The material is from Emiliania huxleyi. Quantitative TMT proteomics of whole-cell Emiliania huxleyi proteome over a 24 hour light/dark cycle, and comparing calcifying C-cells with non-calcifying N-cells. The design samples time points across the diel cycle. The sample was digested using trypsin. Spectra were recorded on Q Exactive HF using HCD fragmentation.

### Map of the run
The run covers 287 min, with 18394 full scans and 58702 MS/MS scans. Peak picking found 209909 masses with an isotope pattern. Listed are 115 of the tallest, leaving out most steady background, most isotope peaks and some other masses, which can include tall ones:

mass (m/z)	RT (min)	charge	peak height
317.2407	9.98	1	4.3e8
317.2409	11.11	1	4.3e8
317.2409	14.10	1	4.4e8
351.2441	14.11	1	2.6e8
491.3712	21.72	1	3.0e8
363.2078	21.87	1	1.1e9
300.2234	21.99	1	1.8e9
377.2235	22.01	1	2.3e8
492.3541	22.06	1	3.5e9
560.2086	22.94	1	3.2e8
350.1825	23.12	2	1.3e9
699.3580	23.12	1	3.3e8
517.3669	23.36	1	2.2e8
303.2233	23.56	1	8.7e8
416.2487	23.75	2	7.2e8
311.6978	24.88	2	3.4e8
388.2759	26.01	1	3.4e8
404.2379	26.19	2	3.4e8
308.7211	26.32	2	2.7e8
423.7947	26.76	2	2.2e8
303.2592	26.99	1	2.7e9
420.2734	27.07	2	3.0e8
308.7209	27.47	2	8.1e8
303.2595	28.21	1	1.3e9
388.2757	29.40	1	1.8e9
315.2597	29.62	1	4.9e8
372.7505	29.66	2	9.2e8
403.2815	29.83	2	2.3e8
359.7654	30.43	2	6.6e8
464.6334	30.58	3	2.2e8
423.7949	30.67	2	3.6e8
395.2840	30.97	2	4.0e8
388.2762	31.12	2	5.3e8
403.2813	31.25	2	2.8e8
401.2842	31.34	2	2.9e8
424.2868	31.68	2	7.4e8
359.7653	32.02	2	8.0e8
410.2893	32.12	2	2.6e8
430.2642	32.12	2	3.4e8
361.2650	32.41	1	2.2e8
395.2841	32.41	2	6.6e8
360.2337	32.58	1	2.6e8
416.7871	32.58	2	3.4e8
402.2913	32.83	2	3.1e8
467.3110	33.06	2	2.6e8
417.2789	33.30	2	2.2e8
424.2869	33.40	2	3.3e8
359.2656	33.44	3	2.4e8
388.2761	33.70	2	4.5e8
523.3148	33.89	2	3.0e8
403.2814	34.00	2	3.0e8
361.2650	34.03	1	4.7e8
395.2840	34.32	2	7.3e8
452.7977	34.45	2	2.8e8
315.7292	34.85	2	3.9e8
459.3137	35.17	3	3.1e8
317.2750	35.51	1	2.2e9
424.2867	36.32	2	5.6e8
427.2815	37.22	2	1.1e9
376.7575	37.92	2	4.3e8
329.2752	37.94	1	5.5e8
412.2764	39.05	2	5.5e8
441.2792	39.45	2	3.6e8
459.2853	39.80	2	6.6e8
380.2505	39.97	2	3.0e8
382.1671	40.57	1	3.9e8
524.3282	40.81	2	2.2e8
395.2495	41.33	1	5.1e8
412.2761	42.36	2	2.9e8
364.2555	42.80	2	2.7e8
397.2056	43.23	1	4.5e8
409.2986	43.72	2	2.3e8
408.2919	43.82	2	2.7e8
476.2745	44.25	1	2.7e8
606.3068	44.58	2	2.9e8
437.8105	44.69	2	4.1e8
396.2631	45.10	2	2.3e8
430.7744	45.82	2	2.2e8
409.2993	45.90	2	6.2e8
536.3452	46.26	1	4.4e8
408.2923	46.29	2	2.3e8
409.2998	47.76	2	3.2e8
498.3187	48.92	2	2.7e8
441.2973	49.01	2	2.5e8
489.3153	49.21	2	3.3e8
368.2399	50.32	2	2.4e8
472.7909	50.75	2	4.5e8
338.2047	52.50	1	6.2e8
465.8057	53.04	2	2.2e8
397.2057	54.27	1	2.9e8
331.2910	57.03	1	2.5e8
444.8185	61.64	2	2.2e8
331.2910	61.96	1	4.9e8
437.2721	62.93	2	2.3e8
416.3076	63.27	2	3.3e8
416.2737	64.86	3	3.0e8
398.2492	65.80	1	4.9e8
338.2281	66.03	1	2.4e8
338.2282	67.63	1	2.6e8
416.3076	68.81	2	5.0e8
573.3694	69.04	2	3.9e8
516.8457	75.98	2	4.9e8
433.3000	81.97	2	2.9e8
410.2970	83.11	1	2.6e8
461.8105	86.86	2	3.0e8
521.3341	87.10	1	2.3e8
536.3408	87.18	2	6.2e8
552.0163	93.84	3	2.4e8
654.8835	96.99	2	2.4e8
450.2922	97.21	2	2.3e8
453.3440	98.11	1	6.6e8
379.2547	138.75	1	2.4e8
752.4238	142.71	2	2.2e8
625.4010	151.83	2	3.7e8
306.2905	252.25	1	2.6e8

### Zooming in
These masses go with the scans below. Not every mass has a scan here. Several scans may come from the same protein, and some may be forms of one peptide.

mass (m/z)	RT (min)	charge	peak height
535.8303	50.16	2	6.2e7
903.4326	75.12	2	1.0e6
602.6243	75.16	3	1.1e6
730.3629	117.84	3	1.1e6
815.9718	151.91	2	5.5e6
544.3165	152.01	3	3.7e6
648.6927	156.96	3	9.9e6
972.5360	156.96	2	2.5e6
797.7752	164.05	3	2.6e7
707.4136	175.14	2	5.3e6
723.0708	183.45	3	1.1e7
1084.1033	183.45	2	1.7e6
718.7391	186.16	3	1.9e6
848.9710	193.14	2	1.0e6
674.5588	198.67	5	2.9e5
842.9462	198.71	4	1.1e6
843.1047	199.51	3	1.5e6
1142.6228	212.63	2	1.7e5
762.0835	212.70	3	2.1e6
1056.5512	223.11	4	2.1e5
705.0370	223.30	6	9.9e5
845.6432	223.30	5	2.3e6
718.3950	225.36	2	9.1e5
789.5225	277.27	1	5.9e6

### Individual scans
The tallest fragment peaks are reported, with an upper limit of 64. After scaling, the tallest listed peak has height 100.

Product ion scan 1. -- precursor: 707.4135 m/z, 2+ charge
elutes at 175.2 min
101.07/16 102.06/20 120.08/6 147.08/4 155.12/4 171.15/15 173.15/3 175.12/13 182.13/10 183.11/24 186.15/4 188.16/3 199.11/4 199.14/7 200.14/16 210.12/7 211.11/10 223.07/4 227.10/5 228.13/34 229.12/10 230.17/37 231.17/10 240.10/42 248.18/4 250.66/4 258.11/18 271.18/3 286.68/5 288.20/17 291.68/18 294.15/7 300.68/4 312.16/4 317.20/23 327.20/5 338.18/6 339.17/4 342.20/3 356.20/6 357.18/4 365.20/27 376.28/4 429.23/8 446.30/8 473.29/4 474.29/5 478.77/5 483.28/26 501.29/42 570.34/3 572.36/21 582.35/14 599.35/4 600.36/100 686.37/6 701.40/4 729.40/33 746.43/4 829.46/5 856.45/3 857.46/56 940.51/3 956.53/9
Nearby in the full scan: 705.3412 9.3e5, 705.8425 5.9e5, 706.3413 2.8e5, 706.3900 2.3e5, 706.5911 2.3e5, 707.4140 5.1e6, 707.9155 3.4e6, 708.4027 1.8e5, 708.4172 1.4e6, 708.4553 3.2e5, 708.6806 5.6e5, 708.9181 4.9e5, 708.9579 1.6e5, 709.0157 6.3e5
Ions assigned:
m/z 231.17: y2
m/z 317.20: b1
m/z 501.29: b3
m/z 600.36: b4
m/z 729.40: b5
m/z 857.46: b6
m/z 956.53: b7
m/z 483.28: b3-18
m/z 582.35: b4-18
m/z 473.29: a3
m/z 572.36: a4
m/z 701.40: a5
m/z 829.46: a6
m/z 327.20: int(VQV)
m/z 339.17: int(VEQ-18)
m/z 357.18: int(VEQ)
m/z 101.07: immonium Q
m/z 102.06: immonium E
m/z 230.17: cleaved tag
Proposed sequence: (tmt)-SPSVEQVQVVL
P(correct): 0.99
Also possible: none
Protein: Uncharacterized protein (EMIHUDRAFT_99428, R1F9Q5)

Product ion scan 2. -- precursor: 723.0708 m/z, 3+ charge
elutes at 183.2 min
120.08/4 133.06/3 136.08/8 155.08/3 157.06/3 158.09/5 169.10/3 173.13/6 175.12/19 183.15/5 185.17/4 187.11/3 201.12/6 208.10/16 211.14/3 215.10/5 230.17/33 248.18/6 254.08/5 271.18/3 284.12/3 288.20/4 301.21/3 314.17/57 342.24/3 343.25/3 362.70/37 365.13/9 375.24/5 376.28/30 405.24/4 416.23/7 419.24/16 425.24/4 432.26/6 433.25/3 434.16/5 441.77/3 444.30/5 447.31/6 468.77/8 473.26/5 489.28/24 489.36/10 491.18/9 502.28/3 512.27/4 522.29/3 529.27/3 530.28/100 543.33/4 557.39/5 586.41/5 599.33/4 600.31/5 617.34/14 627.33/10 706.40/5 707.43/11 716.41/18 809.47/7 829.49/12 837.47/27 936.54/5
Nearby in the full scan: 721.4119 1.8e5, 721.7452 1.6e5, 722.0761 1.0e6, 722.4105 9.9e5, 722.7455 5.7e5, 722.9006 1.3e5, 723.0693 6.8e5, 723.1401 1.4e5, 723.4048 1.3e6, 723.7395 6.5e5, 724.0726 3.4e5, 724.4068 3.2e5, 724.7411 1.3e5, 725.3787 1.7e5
Ions assigned:
m/z 175.12: y1
m/z 288.20: y2
m/z 375.24: y3
m/z 432.26: y4
m/z 489.28: y5
m/z 617.34: y6
m/z 716.41: y7
m/z 829.49: y8
m/z 301.21: b1
m/z 416.23: b2
m/z 473.26: b3
m/z 530.28: b4
m/z 627.33: b5
m/z 837.47: b7
m/z 936.54: b8
m/z 158.09: y1-17
m/z 271.18: y2-17
m/z 599.33: y6-18
m/z 600.31: y6-17
m/z 512.27: b4-18
m/z 502.28: a4
m/z 809.47: a7
m/z 155.08: int(GP)
m/z 173.13: int(SI-28)
m/z 183.15: int(PL-28)
m/z 187.11: int(VD-28)
m/z 201.12: int(SI)
m/z 211.14: int(PL)
m/z 215.10: int(VD)
m/z 425.24: int(PLVD)
m/z 522.29: int(PPLVD)
m/z 230.17: cleaved tag
Proposed sequence: (tmt)-ADGGPPLVDSSILVQGGSLR
P(correct): 0.99
Also possible: none
Protein: Uncharacterized protein (EMIHUDRAFT_99428, R1F9Q5)

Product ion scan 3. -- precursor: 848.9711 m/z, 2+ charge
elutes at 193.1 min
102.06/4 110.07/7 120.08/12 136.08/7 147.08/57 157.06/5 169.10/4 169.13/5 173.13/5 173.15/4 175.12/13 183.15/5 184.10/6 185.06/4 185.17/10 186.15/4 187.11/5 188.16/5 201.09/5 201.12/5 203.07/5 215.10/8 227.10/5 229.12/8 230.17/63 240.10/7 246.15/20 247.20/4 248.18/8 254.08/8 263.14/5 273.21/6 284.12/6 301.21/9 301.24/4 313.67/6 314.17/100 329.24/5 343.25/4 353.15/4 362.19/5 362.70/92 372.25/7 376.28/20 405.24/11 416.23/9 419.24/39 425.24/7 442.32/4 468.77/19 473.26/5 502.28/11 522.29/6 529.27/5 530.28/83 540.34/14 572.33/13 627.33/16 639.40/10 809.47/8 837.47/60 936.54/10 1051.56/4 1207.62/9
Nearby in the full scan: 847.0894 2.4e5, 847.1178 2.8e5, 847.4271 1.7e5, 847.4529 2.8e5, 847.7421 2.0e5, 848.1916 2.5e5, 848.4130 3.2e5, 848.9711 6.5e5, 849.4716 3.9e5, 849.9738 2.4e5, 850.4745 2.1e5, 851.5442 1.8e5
Relative to scan 2, the neutral mass is about 470.26 Da lighter. Recurring here: that scan's b1, b2, b3, b4, b5, b7 and b8. Moved by the same mass: scan 2's y6 to 147.08 (y1 here), y7 to 246.15 (y2 here).
Ions assigned:
m/z 147.08: y1
m/z 246.15: y2
m/z 301.21: b1
m/z 416.23: b2
m/z 473.26: b3
m/z 530.28: b4
m/z 627.33: b5
m/z 837.47: b7
m/z 936.54: b8
m/z 1051.56: b9
m/z 229.12: y2-17
m/z 1207.62: b11-18
m/z 273.21: a1
m/z 809.47: a7
m/z 425.24: int(PLVD)
m/z 522.29: int(PPLVD)
m/z 230.17: cleaved tag
Proposed sequence: (tmt)-ADGGPPLVDSSILVQ
P(correct): 0.99
Also possible: none
Protein: Uncharacterized protein (EMIHUDRAFT_99428, R1F9Q5)

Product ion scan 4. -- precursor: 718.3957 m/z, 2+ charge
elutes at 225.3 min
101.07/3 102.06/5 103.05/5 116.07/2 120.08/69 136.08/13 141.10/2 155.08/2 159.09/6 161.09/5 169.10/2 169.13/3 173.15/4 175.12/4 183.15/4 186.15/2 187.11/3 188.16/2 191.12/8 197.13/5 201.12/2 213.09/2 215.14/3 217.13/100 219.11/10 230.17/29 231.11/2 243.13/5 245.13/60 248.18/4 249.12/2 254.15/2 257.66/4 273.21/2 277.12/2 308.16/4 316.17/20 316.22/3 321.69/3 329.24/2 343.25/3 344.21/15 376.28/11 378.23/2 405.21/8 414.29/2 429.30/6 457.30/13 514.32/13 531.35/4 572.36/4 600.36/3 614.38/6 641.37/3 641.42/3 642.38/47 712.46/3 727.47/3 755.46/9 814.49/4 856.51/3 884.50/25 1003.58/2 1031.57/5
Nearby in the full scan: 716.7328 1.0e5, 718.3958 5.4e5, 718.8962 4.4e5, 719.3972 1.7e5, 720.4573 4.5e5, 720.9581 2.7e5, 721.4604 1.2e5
Ions assigned:
m/z 161.09: y2
m/z 308.16: y3
m/z 405.21: y4
m/z 344.21: b1
m/z 457.30: b2
m/z 514.32: b3
m/z 642.38: b4
m/z 755.46: b5
m/z 884.50: b6
m/z 1031.57: b7
m/z 316.22: a1
m/z 429.30: a2
m/z 614.38: a4
m/z 727.47: a5
m/z 856.51: a6
m/z 1003.58: a7
m/z 316.17: int(PFA)
m/z 101.07: immonium Q
m/z 102.06: immonium E
m/z 120.08: immonium F
m/z 230.17: cleaved tag
Proposed sequence: (tmt)-NIGQIEFPFAA
P(correct): 0.99
Also possible: none
Protein: a variant or close relative of Uncharacterized protein (EMIHUDRAFT_99428, R1F9Q5)

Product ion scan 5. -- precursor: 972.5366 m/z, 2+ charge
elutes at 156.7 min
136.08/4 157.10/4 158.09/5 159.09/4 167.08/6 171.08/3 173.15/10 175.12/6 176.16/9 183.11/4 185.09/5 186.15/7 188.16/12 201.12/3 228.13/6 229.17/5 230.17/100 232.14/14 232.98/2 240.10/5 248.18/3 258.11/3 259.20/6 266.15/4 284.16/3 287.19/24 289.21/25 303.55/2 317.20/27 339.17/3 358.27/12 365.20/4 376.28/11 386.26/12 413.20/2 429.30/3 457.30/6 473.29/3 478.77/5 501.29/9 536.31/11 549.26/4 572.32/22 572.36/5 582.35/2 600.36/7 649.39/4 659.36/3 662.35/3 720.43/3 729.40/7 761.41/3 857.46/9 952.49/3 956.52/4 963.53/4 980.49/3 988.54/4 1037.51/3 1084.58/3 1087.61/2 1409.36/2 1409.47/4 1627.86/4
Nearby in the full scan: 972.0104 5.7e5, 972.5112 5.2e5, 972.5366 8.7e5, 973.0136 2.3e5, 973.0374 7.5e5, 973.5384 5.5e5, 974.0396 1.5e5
Compared with scan 1, this peptide measures about 530.25 Da heavier. Shared peaks include that scan's b1, b3, b4, b5, b6 and b7. Shifted by that mass: scan 1's y2 to 761.41 (y7 here).
Ions assigned:
m/z 175.12: y1
m/z 232.14: y2
m/z 549.26: y5
m/z 662.35: y6
m/z 761.41: y7
m/z 988.54: y9
m/z 1087.61: y10
m/z 1627.86: y15
m/z 317.20: b1
m/z 501.29: b3
m/z 600.36: b4
m/z 729.40: b5
m/z 857.46: b6
m/z 956.52: b7
m/z 1084.58: b8
m/z 158.09: y1-17
m/z 582.35: b4-18
m/z 289.21: a1
m/z 386.26: a2
m/z 473.29: a3
m/z 572.36: a4
m/z 963.53: precursor-18(2+)
m/z 266.15: int(PSV-18)
m/z 284.16: int(PSV)
m/z 413.20: int(PSVE)
m/z 230.17: cleaved tag
Proposed sequence: (tmt)-SPSVEQVQVVLSTEGR
P(correct): 0.99
Also possible: none
Protein: Uncharacterized protein (EMIHUDRAFT_99428, R1F9Q5)

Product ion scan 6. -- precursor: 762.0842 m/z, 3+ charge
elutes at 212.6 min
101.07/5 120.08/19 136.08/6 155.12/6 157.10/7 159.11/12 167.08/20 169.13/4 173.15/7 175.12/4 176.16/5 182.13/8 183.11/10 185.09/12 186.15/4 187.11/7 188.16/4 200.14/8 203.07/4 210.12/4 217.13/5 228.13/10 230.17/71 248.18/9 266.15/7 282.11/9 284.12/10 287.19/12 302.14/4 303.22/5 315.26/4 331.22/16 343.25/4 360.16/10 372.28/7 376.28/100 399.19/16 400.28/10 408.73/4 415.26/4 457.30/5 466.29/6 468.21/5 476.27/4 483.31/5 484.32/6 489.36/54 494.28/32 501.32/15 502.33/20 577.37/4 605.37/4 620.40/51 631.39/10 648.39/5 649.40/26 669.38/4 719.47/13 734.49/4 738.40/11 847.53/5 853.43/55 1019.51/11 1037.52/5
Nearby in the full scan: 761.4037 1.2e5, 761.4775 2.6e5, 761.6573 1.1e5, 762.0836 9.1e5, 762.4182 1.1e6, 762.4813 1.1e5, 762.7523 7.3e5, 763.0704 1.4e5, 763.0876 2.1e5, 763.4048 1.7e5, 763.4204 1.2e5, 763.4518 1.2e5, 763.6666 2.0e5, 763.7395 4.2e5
Ions assigned:
m/z 376.28: y1
m/z 489.36: y2
m/z 620.40: y3
m/z 719.47: y4
m/z 847.53: y5
m/z 331.22: b1
m/z 494.28: b2
m/z 738.40: b4
m/z 853.43: b5
m/z 1037.52: b7
m/z 476.27: b2-18
m/z 1019.51: b7-18
m/z 303.22: a1
m/z 466.29: a2
m/z 157.10: int(PS-28)
m/z 159.11: int(SV-28)
m/z 167.08: int(PS-18)
m/z 185.09: int(PS)
m/z 187.11: int(SV)
m/z 200.14: int(VQ-28)
m/z 203.07: int(DS)
m/z 228.13: int(VQ)
m/z 284.12: int(SVD-18)
m/z 302.14: int(SVD)
m/z 360.16: int(PFD)
m/z 399.19: int(DPSV)
m/z 101.07: immonium Q
m/z 120.08: immonium F
m/z 136.08: immonium Y
m/z 230.17: cleaved tag
Proposed sequence: (tmt)-TYPFDPSVDSVQVMLK(tmt)
P(correct): 0.99
Also possible: none
Protein: a variant or close relative of Uncharacterized protein (EMIHUDRAFT_99428, R1F9Q5)

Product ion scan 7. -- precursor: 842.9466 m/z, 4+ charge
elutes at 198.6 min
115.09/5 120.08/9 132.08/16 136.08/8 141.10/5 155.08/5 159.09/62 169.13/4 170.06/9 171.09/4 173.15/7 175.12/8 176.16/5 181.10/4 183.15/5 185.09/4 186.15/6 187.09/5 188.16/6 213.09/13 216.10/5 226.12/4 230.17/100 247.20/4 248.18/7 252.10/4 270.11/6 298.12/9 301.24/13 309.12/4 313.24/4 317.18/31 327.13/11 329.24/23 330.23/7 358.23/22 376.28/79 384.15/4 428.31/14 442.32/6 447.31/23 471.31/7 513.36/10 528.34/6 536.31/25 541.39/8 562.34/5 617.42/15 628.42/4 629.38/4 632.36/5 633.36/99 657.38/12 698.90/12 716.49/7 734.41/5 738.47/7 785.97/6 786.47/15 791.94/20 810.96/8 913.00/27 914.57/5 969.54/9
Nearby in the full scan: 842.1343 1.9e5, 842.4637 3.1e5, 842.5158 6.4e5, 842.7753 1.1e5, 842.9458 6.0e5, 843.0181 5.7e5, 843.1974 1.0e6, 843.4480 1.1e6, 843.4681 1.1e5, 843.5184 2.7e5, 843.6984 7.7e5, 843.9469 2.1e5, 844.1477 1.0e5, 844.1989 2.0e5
Ions assigned:
m/z 376.28: y1
m/z 536.31: y2
m/z 633.36: y3
m/z 317.18: y3(2+)
m/z 734.41: y4
m/z 329.24: b1
m/z 428.31: b2
m/z 541.39: b3
m/z 628.42: b4
m/z 698.90: b11(2+)
m/z 791.94: b13(2+)
m/z 913.00: b15(2+)
m/z 969.54: b16(2+)
m/z 301.24: a1
m/z 155.08: int(GP)
m/z 185.09: int(PD-28)
m/z 213.09: int(PD)
m/z 216.10: int(NT)
m/z 270.11: int(GPD)
m/z 327.13: int(PDN)
m/z 384.15: int(GPDN)
m/z 159.09: immonium W
m/z 230.17: cleaved tag
Proposed sequence: (tmt)-VVLSTEGRPLDADIELWQGPDNTPC(cam)K(tmt)
P(correct): 0.90
Also possible: none
Protein: Uncharacterized protein (EMIHUDRAFT_99428, R1F9Q5)

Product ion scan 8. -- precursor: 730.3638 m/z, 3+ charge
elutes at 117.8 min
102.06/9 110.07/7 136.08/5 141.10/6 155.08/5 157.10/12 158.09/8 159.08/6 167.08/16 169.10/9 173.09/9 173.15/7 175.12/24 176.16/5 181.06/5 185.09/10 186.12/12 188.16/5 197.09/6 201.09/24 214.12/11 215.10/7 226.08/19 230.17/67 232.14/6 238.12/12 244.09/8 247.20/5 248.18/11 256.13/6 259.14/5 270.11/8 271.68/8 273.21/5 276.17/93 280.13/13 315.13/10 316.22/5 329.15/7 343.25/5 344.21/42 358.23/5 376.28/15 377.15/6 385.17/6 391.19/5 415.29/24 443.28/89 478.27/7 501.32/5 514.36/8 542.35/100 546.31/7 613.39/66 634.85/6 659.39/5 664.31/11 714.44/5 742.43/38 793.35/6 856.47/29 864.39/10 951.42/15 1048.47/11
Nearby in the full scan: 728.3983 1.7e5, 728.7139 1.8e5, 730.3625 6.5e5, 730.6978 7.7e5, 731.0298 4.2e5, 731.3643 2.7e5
Ions assigned:
m/z 175.12: y1
m/z 276.17: y2
m/z 391.19: y3
m/z 664.31: y5
m/z 793.35: y6
m/z 864.39: y7
m/z 951.42: y8
m/z 1048.47: y9
m/z 344.21: b1
m/z 443.28: b2
m/z 542.35: b3
m/z 613.39: b4
m/z 742.43: b5
m/z 856.47: b6
m/z 158.09: y1-17
m/z 259.14: y2-17
m/z 316.22: a1
m/z 415.29: a2
m/z 514.36: a3
m/z 714.44: a5
m/z 141.10: int(AP-28)
m/z 157.10: int(PS-28)
m/z 159.08: int(SA)
m/z 167.08: int(PS-18)
m/z 169.10: int(AP)
m/z 173.09: int(AE-28)
m/z 185.09: int(PS)
m/z 186.12: int(NV-28)
m/z 201.09: int(AE)
m/z 214.12: int(NV)
m/z 215.10: int(VD)
m/z 226.08: int(EN-18)
m/z 238.12: int(APS-18)
m/z 244.09: int(EN)
m/z 256.13: int(APS)
m/z 315.13: int(AEN)
m/z 329.15: int(NVD)
m/z 385.17: int(PSAE)
m/z 102.06: immonium E
m/z 230.17: cleaved tag
Proposed sequence: (tmt)-NVVAENVDAPSAEC(cam)LDTR
P(correct): 0.99
Also possible: none
Protein: a variant or close relative of Uncharacterized protein (EMIHUDRAFT_99428, R1F9Q5)

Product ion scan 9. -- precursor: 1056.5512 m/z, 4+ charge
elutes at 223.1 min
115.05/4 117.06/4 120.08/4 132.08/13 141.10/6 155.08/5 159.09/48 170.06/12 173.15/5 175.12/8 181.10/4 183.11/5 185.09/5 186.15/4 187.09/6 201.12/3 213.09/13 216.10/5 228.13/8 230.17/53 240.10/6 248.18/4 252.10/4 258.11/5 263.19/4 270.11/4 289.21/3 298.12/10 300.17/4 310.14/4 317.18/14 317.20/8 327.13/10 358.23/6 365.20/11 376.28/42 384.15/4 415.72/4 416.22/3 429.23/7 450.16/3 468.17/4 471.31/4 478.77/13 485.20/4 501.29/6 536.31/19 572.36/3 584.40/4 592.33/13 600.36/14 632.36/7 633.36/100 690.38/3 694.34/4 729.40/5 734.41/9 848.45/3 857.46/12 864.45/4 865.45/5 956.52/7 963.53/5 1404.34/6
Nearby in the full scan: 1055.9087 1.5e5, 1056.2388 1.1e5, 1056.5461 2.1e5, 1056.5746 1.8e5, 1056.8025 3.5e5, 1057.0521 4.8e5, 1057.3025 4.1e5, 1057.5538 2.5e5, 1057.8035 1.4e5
Against scan 7, this peptide measures about 854.42 Da heavier. The peaks in common include that scan's y1, y2, y3, y3(2+) and y4.
Ions assigned:
m/z 376.28: y1
m/z 536.31: y2
m/z 633.36: y3
m/z 317.18: y3(2+)
m/z 734.41: y4
m/z 848.45: y5
m/z 317.20: b1
m/z 501.29: b3
m/z 600.36: b4
m/z 729.40: b5
m/z 857.46: b6
m/z 956.52: b7
m/z 963.53: b16(2+)
m/z 415.72: y5-18(2+)
m/z 416.22: y5-17(2+)
m/z 289.21: a1
m/z 572.36: a4
m/z 155.08: int(GP)
m/z 183.11: int(LS-18)
m/z 185.09: int(PS)
m/z 201.12: int(LS)
m/z 213.09: int(PD)
m/z 216.10: int(NT)
m/z 228.13: int(QV)
m/z 240.10: int(EQ-18)
m/z 258.11: int(EQ)
m/z 270.11: int(GPD)
m/z 300.17: int(LW)
m/z 327.13: int(PDN)
m/z 384.15: int(GPDN)
m/z 159.09: immonium W
m/z 230.17: cleaved tag
Proposed sequence: (tmt)-SPSVEQVQVVLSTEGRPLDADIELWQGPDNTPC(cam)K(tmt)
P(correct): 0.90
Also possible: none
Protein: Uncharacterized protein (EMIHUDRAFT_99428, R1F9Q5)

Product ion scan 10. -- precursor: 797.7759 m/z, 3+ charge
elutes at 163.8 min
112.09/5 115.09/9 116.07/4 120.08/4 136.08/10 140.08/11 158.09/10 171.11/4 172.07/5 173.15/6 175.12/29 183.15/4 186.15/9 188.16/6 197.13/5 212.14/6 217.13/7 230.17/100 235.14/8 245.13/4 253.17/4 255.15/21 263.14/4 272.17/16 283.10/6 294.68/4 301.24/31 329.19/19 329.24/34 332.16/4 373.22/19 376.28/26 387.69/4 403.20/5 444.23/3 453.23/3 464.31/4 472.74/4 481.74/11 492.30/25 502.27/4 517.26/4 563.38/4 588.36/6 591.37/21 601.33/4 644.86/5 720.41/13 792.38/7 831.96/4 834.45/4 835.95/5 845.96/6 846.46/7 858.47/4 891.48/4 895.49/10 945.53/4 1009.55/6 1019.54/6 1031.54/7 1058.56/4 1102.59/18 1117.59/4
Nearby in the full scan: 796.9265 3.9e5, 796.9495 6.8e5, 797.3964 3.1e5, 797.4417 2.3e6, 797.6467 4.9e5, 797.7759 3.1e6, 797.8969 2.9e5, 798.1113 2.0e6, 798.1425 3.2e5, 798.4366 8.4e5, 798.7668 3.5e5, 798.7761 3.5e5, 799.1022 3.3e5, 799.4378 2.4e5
Ions assigned:
m/z 175.12: y1
m/z 272.17: y2
m/z 373.22: y3
m/z 502.27: y4
m/z 601.33: y5
m/z 858.47: y8
m/z 1102.59: y10
m/z 835.95: y15(2+)
m/z 1031.54: y18(2+)
m/z 329.24: b1
m/z 492.30: b2
m/z 591.37: b3
m/z 720.41: b4
m/z 834.45: b5
m/z 891.48: b6
m/z 1019.54: b7
m/z 644.86: b9(2+)
m/z 845.96: b13(2+)
m/z 895.49: b14(2+)
m/z 1009.55: b16(2+)
m/z 158.09: y1-17
m/z 255.15: y2-17
m/z 301.24: a1
m/z 464.31: a2
m/z 563.38: a3
m/z 171.11: int(AV)
m/z 172.07: int(NG)
m/z 217.13: int(PF-28)
m/z 235.14: int(YV-28)
m/z 245.13: int(PF)
m/z 263.14: int(YV)
m/z 332.16: int(PFS)
m/z 403.20: int(PFSA)
m/z 112.09: immonium R-17
m/z 120.08: immonium F
m/z 136.08: immonium Y
m/z 230.17: cleaved tag
m/z 846.46: b13(2+) 13C
Proposed sequence: (tmt)-VYVENGQLRPFSAVVETPR as its M+1 isotope
P(correct): 0.99
Also possible: none
Protein: Uncharacterized protein (EMIHUDRAFT_99428, R1F9Q5)

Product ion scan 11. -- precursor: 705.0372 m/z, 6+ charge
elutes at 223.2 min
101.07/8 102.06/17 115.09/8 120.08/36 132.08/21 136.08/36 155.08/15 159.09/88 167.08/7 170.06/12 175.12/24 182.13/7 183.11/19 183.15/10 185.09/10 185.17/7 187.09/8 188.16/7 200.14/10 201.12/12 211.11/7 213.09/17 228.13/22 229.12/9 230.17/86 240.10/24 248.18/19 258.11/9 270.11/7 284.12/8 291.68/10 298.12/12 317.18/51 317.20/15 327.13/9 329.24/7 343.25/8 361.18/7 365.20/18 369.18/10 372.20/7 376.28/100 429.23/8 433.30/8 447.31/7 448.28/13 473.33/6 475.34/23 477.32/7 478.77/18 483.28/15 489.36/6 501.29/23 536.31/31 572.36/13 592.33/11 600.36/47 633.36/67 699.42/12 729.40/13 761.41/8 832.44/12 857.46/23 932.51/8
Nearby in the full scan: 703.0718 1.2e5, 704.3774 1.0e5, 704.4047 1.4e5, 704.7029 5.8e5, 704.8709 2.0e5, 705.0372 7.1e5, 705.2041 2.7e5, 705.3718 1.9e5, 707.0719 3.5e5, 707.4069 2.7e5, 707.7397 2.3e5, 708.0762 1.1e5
Ions assigned:
m/z 376.28: y1
m/z 536.31: y2
m/z 633.36: y3
m/z 317.18: y3(2+)
m/z 317.20: b1
m/z 501.29: b3
m/z 600.36: b4
m/z 729.40: b5
m/z 857.46: b6
m/z 483.28: b3-18
m/z 572.36: a4
m/z 270.11: int(GPD)
m/z 327.13: int(PDN)
m/z 101.07: immonium Q
m/z 102.06: immonium E
m/z 159.09: immonium W
m/z 230.17: cleaved tag
Proposed sequence: (tmt)-SPSVEQVQVVLSTEGRPLDADIELWQGPDNTPC(cam)K(tmt) as its M+2 isotope
P(correct): 0.60
Also possible: none
Protein: Uncharacterized protein (EMIHUDRAFT_99428, R1F9Q5), if the peptide is right

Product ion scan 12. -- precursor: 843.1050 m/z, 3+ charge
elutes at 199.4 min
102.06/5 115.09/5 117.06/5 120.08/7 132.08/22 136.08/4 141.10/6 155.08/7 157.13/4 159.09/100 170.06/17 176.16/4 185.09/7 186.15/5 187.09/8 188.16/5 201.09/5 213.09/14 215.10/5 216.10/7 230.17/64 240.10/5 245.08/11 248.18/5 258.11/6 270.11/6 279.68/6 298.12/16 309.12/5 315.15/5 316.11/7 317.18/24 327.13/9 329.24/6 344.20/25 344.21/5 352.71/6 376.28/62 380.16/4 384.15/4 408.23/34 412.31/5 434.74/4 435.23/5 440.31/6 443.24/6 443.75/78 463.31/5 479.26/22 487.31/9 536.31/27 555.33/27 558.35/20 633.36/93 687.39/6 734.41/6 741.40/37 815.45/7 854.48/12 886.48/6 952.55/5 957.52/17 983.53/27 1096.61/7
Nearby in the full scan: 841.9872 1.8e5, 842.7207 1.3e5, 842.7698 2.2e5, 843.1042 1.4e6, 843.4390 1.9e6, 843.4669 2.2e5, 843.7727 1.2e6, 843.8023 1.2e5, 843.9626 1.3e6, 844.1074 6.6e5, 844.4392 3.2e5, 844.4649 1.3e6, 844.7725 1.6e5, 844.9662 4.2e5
Compared with scan 7, the neutral mass is about 841.46 Da lighter. Recurring here: that scan's y1, y2, y3, y3(2+) and y4.
Ions assigned:
m/z 376.28: y1
m/z 536.31: y2
m/z 633.36: y3
m/z 317.18: y3(2+)
m/z 734.41: y4
m/z 440.31: b2
m/z 555.33: b3
m/z 741.40: b5
m/z 854.48: b6
m/z 983.53: b7
m/z 1096.61: b8
m/z 412.31: a2
m/z 155.08: int(GP)
m/z 185.09: int(PD-28)
m/z 213.09: int(PD)
m/z 216.10: int(NT)
m/z 270.11: int(GPD)
m/z 315.15: int(WQ)
m/z 327.13: int(PDN)
m/z 384.15: int(GPDN)
m/z 102.06: immonium E
m/z 159.09: immonium W
m/z 230.17: cleaved tag
Proposed sequence: (tmt)-PLDADIELWQGPDNTPC(cam)K(tmt)
P(correct): 0.99
Also possible: none
Protein: Uncharacterized protein (EMIHUDRAFT_99428, R1F9Q5)

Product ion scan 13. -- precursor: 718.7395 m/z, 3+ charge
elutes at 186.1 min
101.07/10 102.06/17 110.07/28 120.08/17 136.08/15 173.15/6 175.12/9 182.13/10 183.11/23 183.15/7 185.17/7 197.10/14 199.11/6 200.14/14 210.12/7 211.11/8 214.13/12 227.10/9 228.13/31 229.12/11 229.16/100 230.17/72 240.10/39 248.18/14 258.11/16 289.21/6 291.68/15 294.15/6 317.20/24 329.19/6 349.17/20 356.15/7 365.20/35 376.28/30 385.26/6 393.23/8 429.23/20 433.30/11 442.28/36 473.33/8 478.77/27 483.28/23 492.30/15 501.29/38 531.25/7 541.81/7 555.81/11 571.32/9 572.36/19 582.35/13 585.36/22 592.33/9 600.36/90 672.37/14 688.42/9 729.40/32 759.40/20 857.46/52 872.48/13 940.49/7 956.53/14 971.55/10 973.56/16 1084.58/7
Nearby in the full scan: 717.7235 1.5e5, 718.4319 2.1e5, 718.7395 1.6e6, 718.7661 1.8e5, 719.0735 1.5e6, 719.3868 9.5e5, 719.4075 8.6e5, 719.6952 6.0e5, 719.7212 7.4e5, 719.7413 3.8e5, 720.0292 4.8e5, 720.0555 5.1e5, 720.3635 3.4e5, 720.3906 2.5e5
Against scan 5, the neutral mass is about 210.14 Da heavier. The peaks in common include that scan's b1, b3, b4, b5, b6, b7 and b8. Moved by the same mass: scan 5's y1 to 385.26 (y3 here), y2 to 442.28 (y4 here), y5 to 759.40 (y7 here), y6 to 872.48 (y8 here), y7 to 971.55 (y9 here).
Ions assigned:
m/z 229.16: y2
m/z 385.26: y3
m/z 442.28: y4
m/z 571.32: y5
m/z 672.37: y6
m/z 759.40: y7
m/z 872.48: y8
m/z 971.55: y9
m/z 317.20: b1
m/z 501.29: b3
m/z 600.36: b4
m/z 729.40: b5
m/z 857.46: b6
m/z 956.53: b7
m/z 1084.58: b8
m/z 483.28: b3-18
m/z 582.35: b4-18
m/z 289.21: a1
m/z 572.36: a4
m/z 200.14: int(QV-28)
m/z 211.11: int(VE-18)
m/z 214.13: int(GR)
m/z 228.13: int(QV)
m/z 229.12: int(VE)
m/z 240.10: int(EQ-18)
m/z 258.11: int(EQ)
m/z 101.07: immonium Q
m/z 102.06: immonium E
m/z 230.17: cleaved tag
Proposed sequence: (tmt)-SPSVEQVQVVLSTEGRPL
P(correct): 0.99
Also possible: none
Protein: Uncharacterized protein (EMIHUDRAFT_99428, R1F9Q5)

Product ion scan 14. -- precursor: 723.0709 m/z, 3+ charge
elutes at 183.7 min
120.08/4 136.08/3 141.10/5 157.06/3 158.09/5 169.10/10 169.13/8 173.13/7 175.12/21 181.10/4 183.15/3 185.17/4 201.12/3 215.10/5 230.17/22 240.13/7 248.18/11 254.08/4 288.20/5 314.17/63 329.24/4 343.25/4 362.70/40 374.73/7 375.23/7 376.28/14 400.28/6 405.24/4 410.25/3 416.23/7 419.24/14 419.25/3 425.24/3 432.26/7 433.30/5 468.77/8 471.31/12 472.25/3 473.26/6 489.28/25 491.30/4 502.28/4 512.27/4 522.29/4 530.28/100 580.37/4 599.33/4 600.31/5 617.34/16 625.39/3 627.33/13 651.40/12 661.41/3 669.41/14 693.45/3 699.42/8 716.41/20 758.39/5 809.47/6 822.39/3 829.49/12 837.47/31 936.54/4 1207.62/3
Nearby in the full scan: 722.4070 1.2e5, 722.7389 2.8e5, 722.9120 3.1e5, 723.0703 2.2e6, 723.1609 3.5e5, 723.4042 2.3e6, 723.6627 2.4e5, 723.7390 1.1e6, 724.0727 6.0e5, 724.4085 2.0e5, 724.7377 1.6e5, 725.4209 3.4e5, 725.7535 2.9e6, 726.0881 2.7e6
Same precursor as scan 2. Shared peaks include that scan's y1, y2, y3, y4, y5, y6, y7 and y8.
Ions assigned:
m/z 175.12: y1
m/z 288.20: y2
m/z 375.23: y3
m/z 432.26: y4
m/z 489.28: y5
m/z 617.34: y6
m/z 716.41: y7
m/z 829.49: y8
m/z 416.23: b2
m/z 473.26: b3
m/z 530.28: b4
m/z 627.33: b5
m/z 837.47: b7
m/z 936.54: b8
m/z 158.09: y1-17
m/z 472.25: y5-17
m/z 599.33: y6-18
m/z 600.31: y6-17
m/z 512.27: b4-18
m/z 1207.62: b11-18
m/z 502.28: a4
m/z 809.47: a7
m/z 173.13: int(SI-28)
m/z 201.12: int(SI)
m/z 215.10: int(VD)
m/z 425.24: int(PLVD)
m/z 522.29: int(PPLVD)
m/z 230.17: cleaved tag
Proposed sequence: (tmt)-ADGGPPLVDSSILVQGGSLR
P(correct): 0.99
Also possible: none
Protein: Uncharacterized protein (EMIHUDRAFT_99428, R1F9Q5)

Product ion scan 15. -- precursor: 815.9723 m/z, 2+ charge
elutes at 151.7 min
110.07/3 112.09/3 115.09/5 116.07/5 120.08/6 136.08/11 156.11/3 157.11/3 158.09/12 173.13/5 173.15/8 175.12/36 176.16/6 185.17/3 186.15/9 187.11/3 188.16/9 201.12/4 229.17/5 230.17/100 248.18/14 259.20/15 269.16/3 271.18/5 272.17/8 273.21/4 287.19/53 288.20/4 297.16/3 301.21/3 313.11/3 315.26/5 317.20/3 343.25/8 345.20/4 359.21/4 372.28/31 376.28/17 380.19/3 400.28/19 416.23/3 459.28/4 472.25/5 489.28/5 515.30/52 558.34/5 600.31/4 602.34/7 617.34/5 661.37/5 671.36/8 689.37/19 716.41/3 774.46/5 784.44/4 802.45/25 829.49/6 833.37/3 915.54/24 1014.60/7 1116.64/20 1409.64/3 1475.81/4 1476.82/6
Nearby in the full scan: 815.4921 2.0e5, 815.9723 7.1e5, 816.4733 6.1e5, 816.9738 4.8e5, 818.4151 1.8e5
Ions assigned:
m/z 175.12: y1
m/z 288.20: y2
m/z 489.28: y5
m/z 617.34: y6
m/z 716.41: y7
m/z 829.49: y8
m/z 1116.64: y11
m/z 287.19: b1
m/z 400.28: b2
m/z 515.30: b3
m/z 602.34: b4
m/z 689.37: b5
m/z 802.45: b6
m/z 915.54: b7
m/z 1014.60: b8
m/z 157.11: y1-18
m/z 158.09: y1-17
m/z 271.18: y2-17
m/z 472.25: y5-17
m/z 600.31: y6-17
m/z 671.36: b5-18
m/z 784.44: b6-18
m/z 259.20: a1
m/z 372.28: a2
m/z 661.37: a5
m/z 774.46: a6
m/z 173.13: int(SI-28)
m/z 201.12: int(SI)
m/z 112.09: immonium R-17
m/z 230.17: cleaved tag
Proposed sequence: (tmt)-GIDSSILVQGGSLR
P(correct): 0.99
Also possible: none
Protein: a variant or close relative of Uncharacterized protein (EMIHUDRAFT_99428, R1F9Q5)

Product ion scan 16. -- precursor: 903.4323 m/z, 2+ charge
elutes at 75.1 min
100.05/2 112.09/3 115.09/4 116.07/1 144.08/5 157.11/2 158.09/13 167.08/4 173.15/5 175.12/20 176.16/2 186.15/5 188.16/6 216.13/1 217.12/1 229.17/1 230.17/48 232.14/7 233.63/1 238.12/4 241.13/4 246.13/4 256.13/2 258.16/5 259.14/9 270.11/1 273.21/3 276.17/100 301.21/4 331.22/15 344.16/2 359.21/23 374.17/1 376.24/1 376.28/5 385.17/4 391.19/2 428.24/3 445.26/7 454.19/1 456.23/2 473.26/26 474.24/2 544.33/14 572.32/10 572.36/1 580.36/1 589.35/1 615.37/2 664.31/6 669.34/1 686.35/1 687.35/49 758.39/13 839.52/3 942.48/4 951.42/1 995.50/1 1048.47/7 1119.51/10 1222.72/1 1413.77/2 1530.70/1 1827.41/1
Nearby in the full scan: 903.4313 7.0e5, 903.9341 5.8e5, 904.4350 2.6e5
Against scan 8, this peptide measures about 383.22 Da lighter. The peaks in common include scan 8's y1, y2, y3, y5, y8 and y9. Moved by the same mass: that scan's b5 to 359.21 (b1 here), b6 to 473.26 (b2 here).
Ions assigned:
m/z 175.12: y1
m/z 276.17: y2
m/z 391.19: y3
m/z 664.31: y5
m/z 951.42: y8
m/z 1048.47: y9
m/z 1119.51: y10
m/z 359.21: b1
m/z 473.26: b2
m/z 572.32: b3
m/z 687.35: b4
m/z 758.39: b5
m/z 942.48: b7
m/z 1530.70: b12
m/z 157.11: y1-18
m/z 158.09: y1-17
m/z 258.16: y2-18
m/z 259.14: y2-17
m/z 374.17: y3-17
m/z 456.23: b2-17
m/z 669.34: b4-18
m/z 995.50: b8-18
m/z 331.22: a1
m/z 445.26: a2
m/z 544.33: a3
m/z 238.12: int(APS-18)
m/z 256.13: int(APS)
m/z 385.17: int(PSAE)
m/z 112.09: immonium R-17
m/z 230.17: cleaved tag
Proposed sequence: (tmt)-ENVDAPSAEC(cam)LDTR
P(correct): 0.99
Also possible: none
Protein: a variant or close relative of Uncharacterized protein (EMIHUDRAFT_99428, R1F9Q5)

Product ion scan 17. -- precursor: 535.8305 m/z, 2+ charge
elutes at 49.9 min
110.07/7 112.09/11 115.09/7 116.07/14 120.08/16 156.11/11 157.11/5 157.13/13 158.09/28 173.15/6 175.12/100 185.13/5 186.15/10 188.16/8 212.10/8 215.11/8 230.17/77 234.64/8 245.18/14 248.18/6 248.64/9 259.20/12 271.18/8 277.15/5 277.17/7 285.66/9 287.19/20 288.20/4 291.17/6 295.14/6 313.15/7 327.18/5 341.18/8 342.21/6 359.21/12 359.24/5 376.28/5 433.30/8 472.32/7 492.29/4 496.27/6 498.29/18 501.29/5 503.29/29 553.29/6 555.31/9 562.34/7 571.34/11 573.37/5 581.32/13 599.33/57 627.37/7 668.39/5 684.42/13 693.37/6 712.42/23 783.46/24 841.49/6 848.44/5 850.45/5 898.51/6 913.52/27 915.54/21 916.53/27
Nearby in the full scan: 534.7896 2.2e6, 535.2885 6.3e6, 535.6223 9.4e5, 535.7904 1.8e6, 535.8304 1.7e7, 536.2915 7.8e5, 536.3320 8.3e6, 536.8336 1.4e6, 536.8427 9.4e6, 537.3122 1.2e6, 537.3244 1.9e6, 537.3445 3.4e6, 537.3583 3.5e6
Ions assigned:
m/z 175.12: y1
m/z 288.20: y2
m/z 359.24: y3
m/z 472.32: y4
m/z 573.37: y5
m/z 287.19: b1
m/z 498.29: b3
m/z 599.33: b4
m/z 712.42: b5
m/z 783.46: b6
m/z 157.11: y1-18
m/z 158.09: y1-17
m/z 271.18: y2-17
m/z 342.21: y3-17
m/z 581.32: b4-18
m/z 259.20: a1
m/z 571.34: a4
m/z 684.42: a5
m/z 295.14: int(PNT-18)
m/z 313.15: int(PNT)
m/z 112.09: immonium R-17
m/z 230.17: cleaved tag
Proposed sequence: (tmt)-GPNTIAIR
P(correct): 0.99
Also possible: none
Protein: a variant or close relative of Uncharacterized protein (EMIHUDRAFT_99428, R1F9Q5)

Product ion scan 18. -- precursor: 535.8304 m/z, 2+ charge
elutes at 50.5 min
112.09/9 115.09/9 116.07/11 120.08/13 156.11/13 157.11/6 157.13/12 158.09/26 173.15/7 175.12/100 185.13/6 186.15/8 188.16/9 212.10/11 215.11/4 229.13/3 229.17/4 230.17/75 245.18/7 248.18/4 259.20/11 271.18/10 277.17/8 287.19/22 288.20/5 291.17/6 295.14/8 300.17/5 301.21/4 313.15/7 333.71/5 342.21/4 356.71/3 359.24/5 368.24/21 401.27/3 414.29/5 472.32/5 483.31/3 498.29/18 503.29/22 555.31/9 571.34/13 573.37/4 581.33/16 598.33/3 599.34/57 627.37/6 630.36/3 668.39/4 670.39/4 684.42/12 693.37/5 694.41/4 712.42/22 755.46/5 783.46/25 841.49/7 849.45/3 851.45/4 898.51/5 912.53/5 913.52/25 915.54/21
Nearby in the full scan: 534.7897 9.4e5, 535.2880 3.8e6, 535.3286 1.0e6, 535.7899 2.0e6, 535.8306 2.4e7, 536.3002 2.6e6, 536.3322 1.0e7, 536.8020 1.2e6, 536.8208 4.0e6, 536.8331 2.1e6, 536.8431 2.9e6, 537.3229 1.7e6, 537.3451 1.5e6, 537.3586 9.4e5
Same precursor as scan 17. The peaks in common include scan 17's b4, b5, b6, y1, y2, y3, y4 and y5.
Ions assigned:
m/z 175.12: y1
m/z 288.20: y2
m/z 359.24: y3
m/z 472.32: y4
m/z 573.37: y5
m/z 287.19: b1
m/z 498.29: b3
m/z 599.34: b4
m/z 712.42: b5
m/z 783.46: b6
m/z 157.11: y1-18
m/z 158.09: y1-17
m/z 271.18: y2-17
m/z 342.21: y3-17
m/z 670.39: y6-17
m/z 581.33: b4-18
m/z 694.41: b5-18
m/z 259.20: a1
m/z 571.34: a4
m/z 684.42: a5
m/z 755.46: a6
m/z 157.13: int(IA-28)
m/z 185.13: int(IA)
m/z 212.10: int(PN)
m/z 295.14: int(PNT-18)
m/z 313.15: int(PNT)
m/z 112.09: immonium R-17
m/z 230.17: cleaved tag
Proposed sequence: (tmt)-GPNTIAIR
P(correct): 0.99
Also possible: none
Protein: a variant or close relative of Uncharacterized protein (EMIHUDRAFT_99428, R1F9Q5)

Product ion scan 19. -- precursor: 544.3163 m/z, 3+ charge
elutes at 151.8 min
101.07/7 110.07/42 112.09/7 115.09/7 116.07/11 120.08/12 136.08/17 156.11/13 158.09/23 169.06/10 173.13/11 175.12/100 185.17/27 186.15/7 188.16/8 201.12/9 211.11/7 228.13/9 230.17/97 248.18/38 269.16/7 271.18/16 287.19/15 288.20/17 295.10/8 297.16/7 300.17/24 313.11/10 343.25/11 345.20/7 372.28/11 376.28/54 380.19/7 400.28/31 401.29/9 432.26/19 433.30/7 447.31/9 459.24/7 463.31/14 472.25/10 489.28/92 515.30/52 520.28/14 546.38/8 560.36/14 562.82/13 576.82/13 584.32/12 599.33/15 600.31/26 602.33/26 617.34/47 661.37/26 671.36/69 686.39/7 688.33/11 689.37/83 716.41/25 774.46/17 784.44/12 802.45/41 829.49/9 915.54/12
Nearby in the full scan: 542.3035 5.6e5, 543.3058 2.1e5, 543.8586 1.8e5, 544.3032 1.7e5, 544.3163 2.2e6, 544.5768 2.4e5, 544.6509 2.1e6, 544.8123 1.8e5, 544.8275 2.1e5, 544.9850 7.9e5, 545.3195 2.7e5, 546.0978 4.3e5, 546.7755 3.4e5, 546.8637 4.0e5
Same neutral mass as scan 15, in a different charge state and at about the same time. The peaks in common include scan 15's b6, b7, y1, y2, y5, y6, y7 and y8.
Ions assigned:
m/z 175.12: y1
m/z 288.20: y2
m/z 432.26: y4
m/z 489.28: y5
m/z 617.34: y6
m/z 716.41: y7
m/z 829.49: y8
m/z 287.19: b1
m/z 400.28: b2
m/z 515.30: b3
m/z 602.33: b4
m/z 689.37: b5
m/z 802.45: b6
m/z 915.54: b7
m/z 158.09: y1-17
m/z 271.18: y2-17
m/z 472.25: y5-17
m/z 599.33: y6-18
m/z 600.31: y6-17
m/z 300.17: y6-18(2+)
m/z 584.32: b4-18
m/z 671.36: b5-18
m/z 784.44: b6-18
m/z 372.28: a2
m/z 661.37: a5
m/z 774.46: a6
m/z 173.13: int(SI-28)
m/z 201.12: int(SI)
m/z 228.13: int(VQ)
m/z 101.07: immonium Q
m/z 112.09: immonium R-17
m/z 230.17: cleaved tag
Proposed sequence: (tmt)-GIDSSILVQGGSLR
P(correct): 0.99
Also possible: none
Protein: a variant or close relative of Uncharacterized protein (EMIHUDRAFT_99428, R1F9Q5)

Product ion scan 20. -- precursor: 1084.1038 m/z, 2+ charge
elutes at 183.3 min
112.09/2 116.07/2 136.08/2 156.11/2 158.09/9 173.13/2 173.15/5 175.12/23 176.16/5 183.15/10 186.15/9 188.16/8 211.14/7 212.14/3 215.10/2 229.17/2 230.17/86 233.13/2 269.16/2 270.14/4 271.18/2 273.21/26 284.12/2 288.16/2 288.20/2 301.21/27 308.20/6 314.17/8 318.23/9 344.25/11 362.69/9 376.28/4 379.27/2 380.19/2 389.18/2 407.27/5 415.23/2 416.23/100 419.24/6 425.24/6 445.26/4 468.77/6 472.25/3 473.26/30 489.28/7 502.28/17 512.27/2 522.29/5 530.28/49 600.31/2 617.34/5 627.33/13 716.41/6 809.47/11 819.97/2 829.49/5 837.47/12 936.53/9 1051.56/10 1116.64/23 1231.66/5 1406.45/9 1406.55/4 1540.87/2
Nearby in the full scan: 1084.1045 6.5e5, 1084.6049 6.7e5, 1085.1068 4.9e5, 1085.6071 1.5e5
Same neutral mass as scan 14, at another charge and at about the same time. The peaks in common include scan 14's b7, b8, y1, y2, y5, y6, y7 and y8.
Ions assigned:
m/z 175.12: y1
m/z 288.20: y2
m/z 489.28: y5
m/z 617.34: y6
m/z 716.41: y7
m/z 829.49: y8
m/z 1116.64: y11
m/z 1231.66: y12
m/z 1540.87: y15
m/z 301.21: b1
m/z 416.23: b2
m/z 473.26: b3
m/z 530.28: b4
m/z 627.33: b5
m/z 837.47: b7
m/z 936.53: b8
m/z 1051.56: b9
m/z 158.09: y1-17
m/z 271.18: y2-17
m/z 415.23: y4-17
m/z 472.25: y5-17
m/z 600.31: y6-17
m/z 512.27: b4-18
m/z 273.21: a1
m/z 445.26: a3
m/z 502.28: a4
m/z 809.47: a7
m/z 183.15: int(PL-28)
m/z 211.14: int(PL)
m/z 215.10: int(VD)
m/z 270.14: int(SSI-18)
m/z 288.16: int(SSI)
m/z 308.20: int(PPL)
m/z 407.27: int(PPLV)
m/z 425.24: int(PLVD)
m/z 522.29: int(PPLVD)
m/z 112.09: immonium R-17
m/z 230.17: cleaved tag
Proposed sequence: (tmt)-ADGGPPLVDSSILVQGGSLR
P(correct): 0.99
Also possible: none
Protein: Uncharacterized protein (EMIHUDRAFT_99428, R1F9Q5)

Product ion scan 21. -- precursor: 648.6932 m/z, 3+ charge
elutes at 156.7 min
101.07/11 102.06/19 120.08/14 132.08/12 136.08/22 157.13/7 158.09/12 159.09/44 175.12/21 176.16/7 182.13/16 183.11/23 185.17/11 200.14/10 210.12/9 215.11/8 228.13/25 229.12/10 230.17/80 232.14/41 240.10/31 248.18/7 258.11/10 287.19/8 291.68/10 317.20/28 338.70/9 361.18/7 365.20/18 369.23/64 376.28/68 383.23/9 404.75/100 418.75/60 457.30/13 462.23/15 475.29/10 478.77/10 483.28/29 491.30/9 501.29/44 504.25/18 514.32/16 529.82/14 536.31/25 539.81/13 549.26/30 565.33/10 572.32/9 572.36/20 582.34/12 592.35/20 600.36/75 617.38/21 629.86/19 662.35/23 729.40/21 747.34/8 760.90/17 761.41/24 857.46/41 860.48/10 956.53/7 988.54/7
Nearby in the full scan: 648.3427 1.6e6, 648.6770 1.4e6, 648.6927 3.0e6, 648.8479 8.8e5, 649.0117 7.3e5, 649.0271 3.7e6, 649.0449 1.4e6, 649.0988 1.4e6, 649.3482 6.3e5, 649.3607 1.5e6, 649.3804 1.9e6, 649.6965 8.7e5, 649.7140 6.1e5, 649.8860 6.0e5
Same neutral mass as scan 5, in a different charge state and at about the same time. Recurring here: that scan's b6, b7, y1, y2, y5, y6, y7 and y9.
Ions assigned:
m/z 175.12: y1
m/z 232.14: y2
m/z 361.18: y3
m/z 462.23: y4
m/z 549.26: y5
m/z 662.35: y6
m/z 761.41: y7
m/z 860.48: y8
m/z 988.54: y9
m/z 317.20: b1
m/z 501.29: b3
m/z 600.36: b4
m/z 729.40: b5
m/z 857.46: b6
m/z 956.53: b7
m/z 158.09: y1-17
m/z 215.11: y2-17
m/z 483.28: b3-18
m/z 582.34: b4-18
m/z 572.36: a4
m/z 101.07: immonium Q
m/z 102.06: immonium E
m/z 230.17: cleaved tag
Proposed sequence: (tmt)-SPSVEQVQVVLSTEGR
P(correct): 0.99
Also possible: none
Protein: Uncharacterized protein (EMIHUDRAFT_99428, R1F9Q5)

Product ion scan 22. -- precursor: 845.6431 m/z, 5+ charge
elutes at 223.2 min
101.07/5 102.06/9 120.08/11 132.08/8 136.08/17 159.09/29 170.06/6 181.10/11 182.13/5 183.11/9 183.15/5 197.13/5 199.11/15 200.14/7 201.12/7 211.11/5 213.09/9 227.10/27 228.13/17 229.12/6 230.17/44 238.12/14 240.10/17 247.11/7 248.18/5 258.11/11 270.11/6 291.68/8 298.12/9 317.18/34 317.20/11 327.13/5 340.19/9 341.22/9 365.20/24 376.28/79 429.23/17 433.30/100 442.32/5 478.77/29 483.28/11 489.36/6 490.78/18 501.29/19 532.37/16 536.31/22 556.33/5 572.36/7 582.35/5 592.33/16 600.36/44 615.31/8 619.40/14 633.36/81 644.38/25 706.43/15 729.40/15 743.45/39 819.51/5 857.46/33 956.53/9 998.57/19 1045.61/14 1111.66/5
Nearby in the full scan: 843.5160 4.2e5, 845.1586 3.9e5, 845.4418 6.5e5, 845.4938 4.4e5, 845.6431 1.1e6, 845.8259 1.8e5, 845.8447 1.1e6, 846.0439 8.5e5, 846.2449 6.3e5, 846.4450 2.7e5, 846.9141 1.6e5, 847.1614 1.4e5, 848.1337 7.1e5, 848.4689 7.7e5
Ions assigned:
m/z 376.28: y1
m/z 536.31: y2
m/z 633.36: y3
m/z 317.18: y3(2+)
m/z 317.20: b1
m/z 501.29: b3
m/z 600.36: b4
m/z 729.40: b5
m/z 857.46: b6
m/z 956.53: b7
m/z 483.28: b3-18
m/z 582.35: b4-18
m/z 572.36: a4
m/z 270.11: int(GPD)
m/z 327.13: int(PDN)
m/z 101.07: immonium Q
m/z 102.06: immonium E
m/z 159.09: immonium W
m/z 230.17: cleaved tag
Proposed sequence: (tmt)-SPSVEQVQVVLSTEGRPLDADIELWQGPDNTPC(cam)K(tmt) as its M+1 isotope
P(correct): 0.90
Also possible: none
Protein: Uncharacterized protein (EMIHUDRAFT_99428, R1F9Q5)

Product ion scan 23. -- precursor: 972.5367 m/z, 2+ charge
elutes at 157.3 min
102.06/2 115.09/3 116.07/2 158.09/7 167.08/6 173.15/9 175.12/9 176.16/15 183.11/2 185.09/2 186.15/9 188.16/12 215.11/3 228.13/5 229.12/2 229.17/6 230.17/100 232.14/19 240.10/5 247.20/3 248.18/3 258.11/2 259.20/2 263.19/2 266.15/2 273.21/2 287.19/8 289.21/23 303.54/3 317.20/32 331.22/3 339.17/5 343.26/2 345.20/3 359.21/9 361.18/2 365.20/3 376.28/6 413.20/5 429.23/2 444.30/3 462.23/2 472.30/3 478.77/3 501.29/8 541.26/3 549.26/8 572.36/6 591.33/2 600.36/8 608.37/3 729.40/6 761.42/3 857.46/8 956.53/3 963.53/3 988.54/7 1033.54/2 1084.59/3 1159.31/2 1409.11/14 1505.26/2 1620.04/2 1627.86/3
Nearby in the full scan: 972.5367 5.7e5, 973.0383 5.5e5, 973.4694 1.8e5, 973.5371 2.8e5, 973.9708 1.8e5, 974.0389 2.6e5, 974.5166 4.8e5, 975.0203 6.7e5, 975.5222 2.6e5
Same precursor as scan 5. Recurring here: scan 5's b7, b8, y1, y2, y5, y7, y9 and y15.
Ions assigned:
m/z 175.12: y1
m/z 232.14: y2
m/z 361.18: y3
m/z 462.23: y4
m/z 549.26: y5
m/z 761.42: y7
m/z 988.54: y9
m/z 1627.86: y15
m/z 317.20: b1
m/z 501.29: b3
m/z 600.36: b4
m/z 729.40: b5
m/z 857.46: b6
m/z 956.53: b7
m/z 1084.59: b8
m/z 158.09: y1-17
m/z 215.11: y2-17
m/z 289.21: a1
m/z 572.36: a4
m/z 963.53: precursor-18(2+)
m/z 413.20: int(PSVE)
m/z 541.26: int(PSVEQ)
m/z 102.06: immonium E
m/z 230.17: cleaved tag
Proposed sequence: (tmt)-SPSVEQVQVVLSTEGR
P(correct): 0.99
Also possible: none
Protein: Uncharacterized protein (EMIHUDRAFT_99428, R1F9Q5)

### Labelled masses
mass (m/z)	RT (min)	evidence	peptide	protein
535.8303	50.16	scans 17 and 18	(tmt)-GPNTIAIR	a variant or close relative of Uncharacterized protein (R1F9Q5)
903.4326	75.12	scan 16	(tmt)-ENVDAPSAEC(cam)LDTR	a variant or close relative of Uncharacterized protein (R1F9Q5)
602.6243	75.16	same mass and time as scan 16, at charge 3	(tmt)-ENVDAPSAEC(cam)LDTR	a variant or close relative of Uncharacterized protein (R1F9Q5)
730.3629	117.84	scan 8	(tmt)-NVVAENVDAPSAEC(cam)LDTR	a variant or close relative of Uncharacterized protein (R1F9Q5)
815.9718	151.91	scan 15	(tmt)-GIDSSILVQGGSLR	a variant or close relative of Uncharacterized protein (R1F9Q5)
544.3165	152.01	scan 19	(tmt)-GIDSSILVQGGSLR	a variant or close relative of Uncharacterized protein (R1F9Q5)
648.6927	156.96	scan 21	(tmt)-SPSVEQVQVVLSTEGR	Uncharacterized protein (R1F9Q5)
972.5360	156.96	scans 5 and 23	(tmt)-SPSVEQVQVVLSTEGR	Uncharacterized protein (R1F9Q5)
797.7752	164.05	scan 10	(tmt)-VYVENGQLRPFSAVVETPR as its M+1 isotope	Uncharacterized protein (R1F9Q5)
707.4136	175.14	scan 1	(tmt)-SPSVEQVQVVL	Uncharacterized protein (R1F9Q5)
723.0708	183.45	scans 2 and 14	(tmt)-ADGGPPLVDSSILVQGGSLR	Uncharacterized protein (R1F9Q5)
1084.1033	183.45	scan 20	(tmt)-ADGGPPLVDSSILVQGGSLR	Uncharacterized protein (R1F9Q5)
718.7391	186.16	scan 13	(tmt)-SPSVEQVQVVLSTEGRPL	Uncharacterized protein (R1F9Q5)
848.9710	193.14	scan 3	(tmt)-ADGGPPLVDSSILVQ	Uncharacterized protein (R1F9Q5)
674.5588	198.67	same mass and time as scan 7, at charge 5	(tmt)-VVLSTEGRPLDADIELWQGPDNTPC(cam)K(tmt)	Uncharacterized protein (R1F9Q5)
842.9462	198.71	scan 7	(tmt)-VVLSTEGRPLDADIELWQGPDNTPC(cam)K(tmt)	Uncharacterized protein (R1F9Q5)
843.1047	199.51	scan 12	(tmt)-PLDADIELWQGPDNTPC(cam)K(tmt)	Uncharacterized protein (R1F9Q5)
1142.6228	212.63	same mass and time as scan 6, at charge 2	(tmt)-TYPFDPSVDSVQVMLK(tmt)	a variant or close relative of Uncharacterized protein (R1F9Q5)
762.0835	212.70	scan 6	(tmt)-TYPFDPSVDSVQVMLK(tmt)	a variant or close relative of Uncharacterized protein (R1F9Q5)
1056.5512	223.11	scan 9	(tmt)-SPSVEQVQVVLSTEGRPLDADIELWQGPDNTPC(cam)K(tmt)	Uncharacterized protein (R1F9Q5)
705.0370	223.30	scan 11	(tmt)-SPSVEQVQVVLSTEGRPLDADIELWQGPDNTPC(cam)K(tmt) as its M+2 isotope (uncertain)	Uncharacterized protein (R1F9Q5), if the peptide is right
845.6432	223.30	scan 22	(tmt)-SPSVEQVQVVLSTEGRPLDADIELWQGPDNTPC(cam)K(tmt) as its M+1 isotope	Uncharacterized protein (R1F9Q5)
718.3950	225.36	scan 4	(tmt)-NIGQIEFPFAA	a variant or close relative of Uncharacterized protein (R1F9Q5)
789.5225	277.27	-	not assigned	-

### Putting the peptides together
- Scans 1, 2, 3, 4, 5, 6, 7, 8, 9, 10, 12, 13, 14, 15, 16, 17, 18, 19, 20, 21, 22 and 23: 15 peptides of Uncharacterized protein (EMIHUDRAFT_99428, R1F9Q5) or of its close relatives. Scan 11 may belong here too.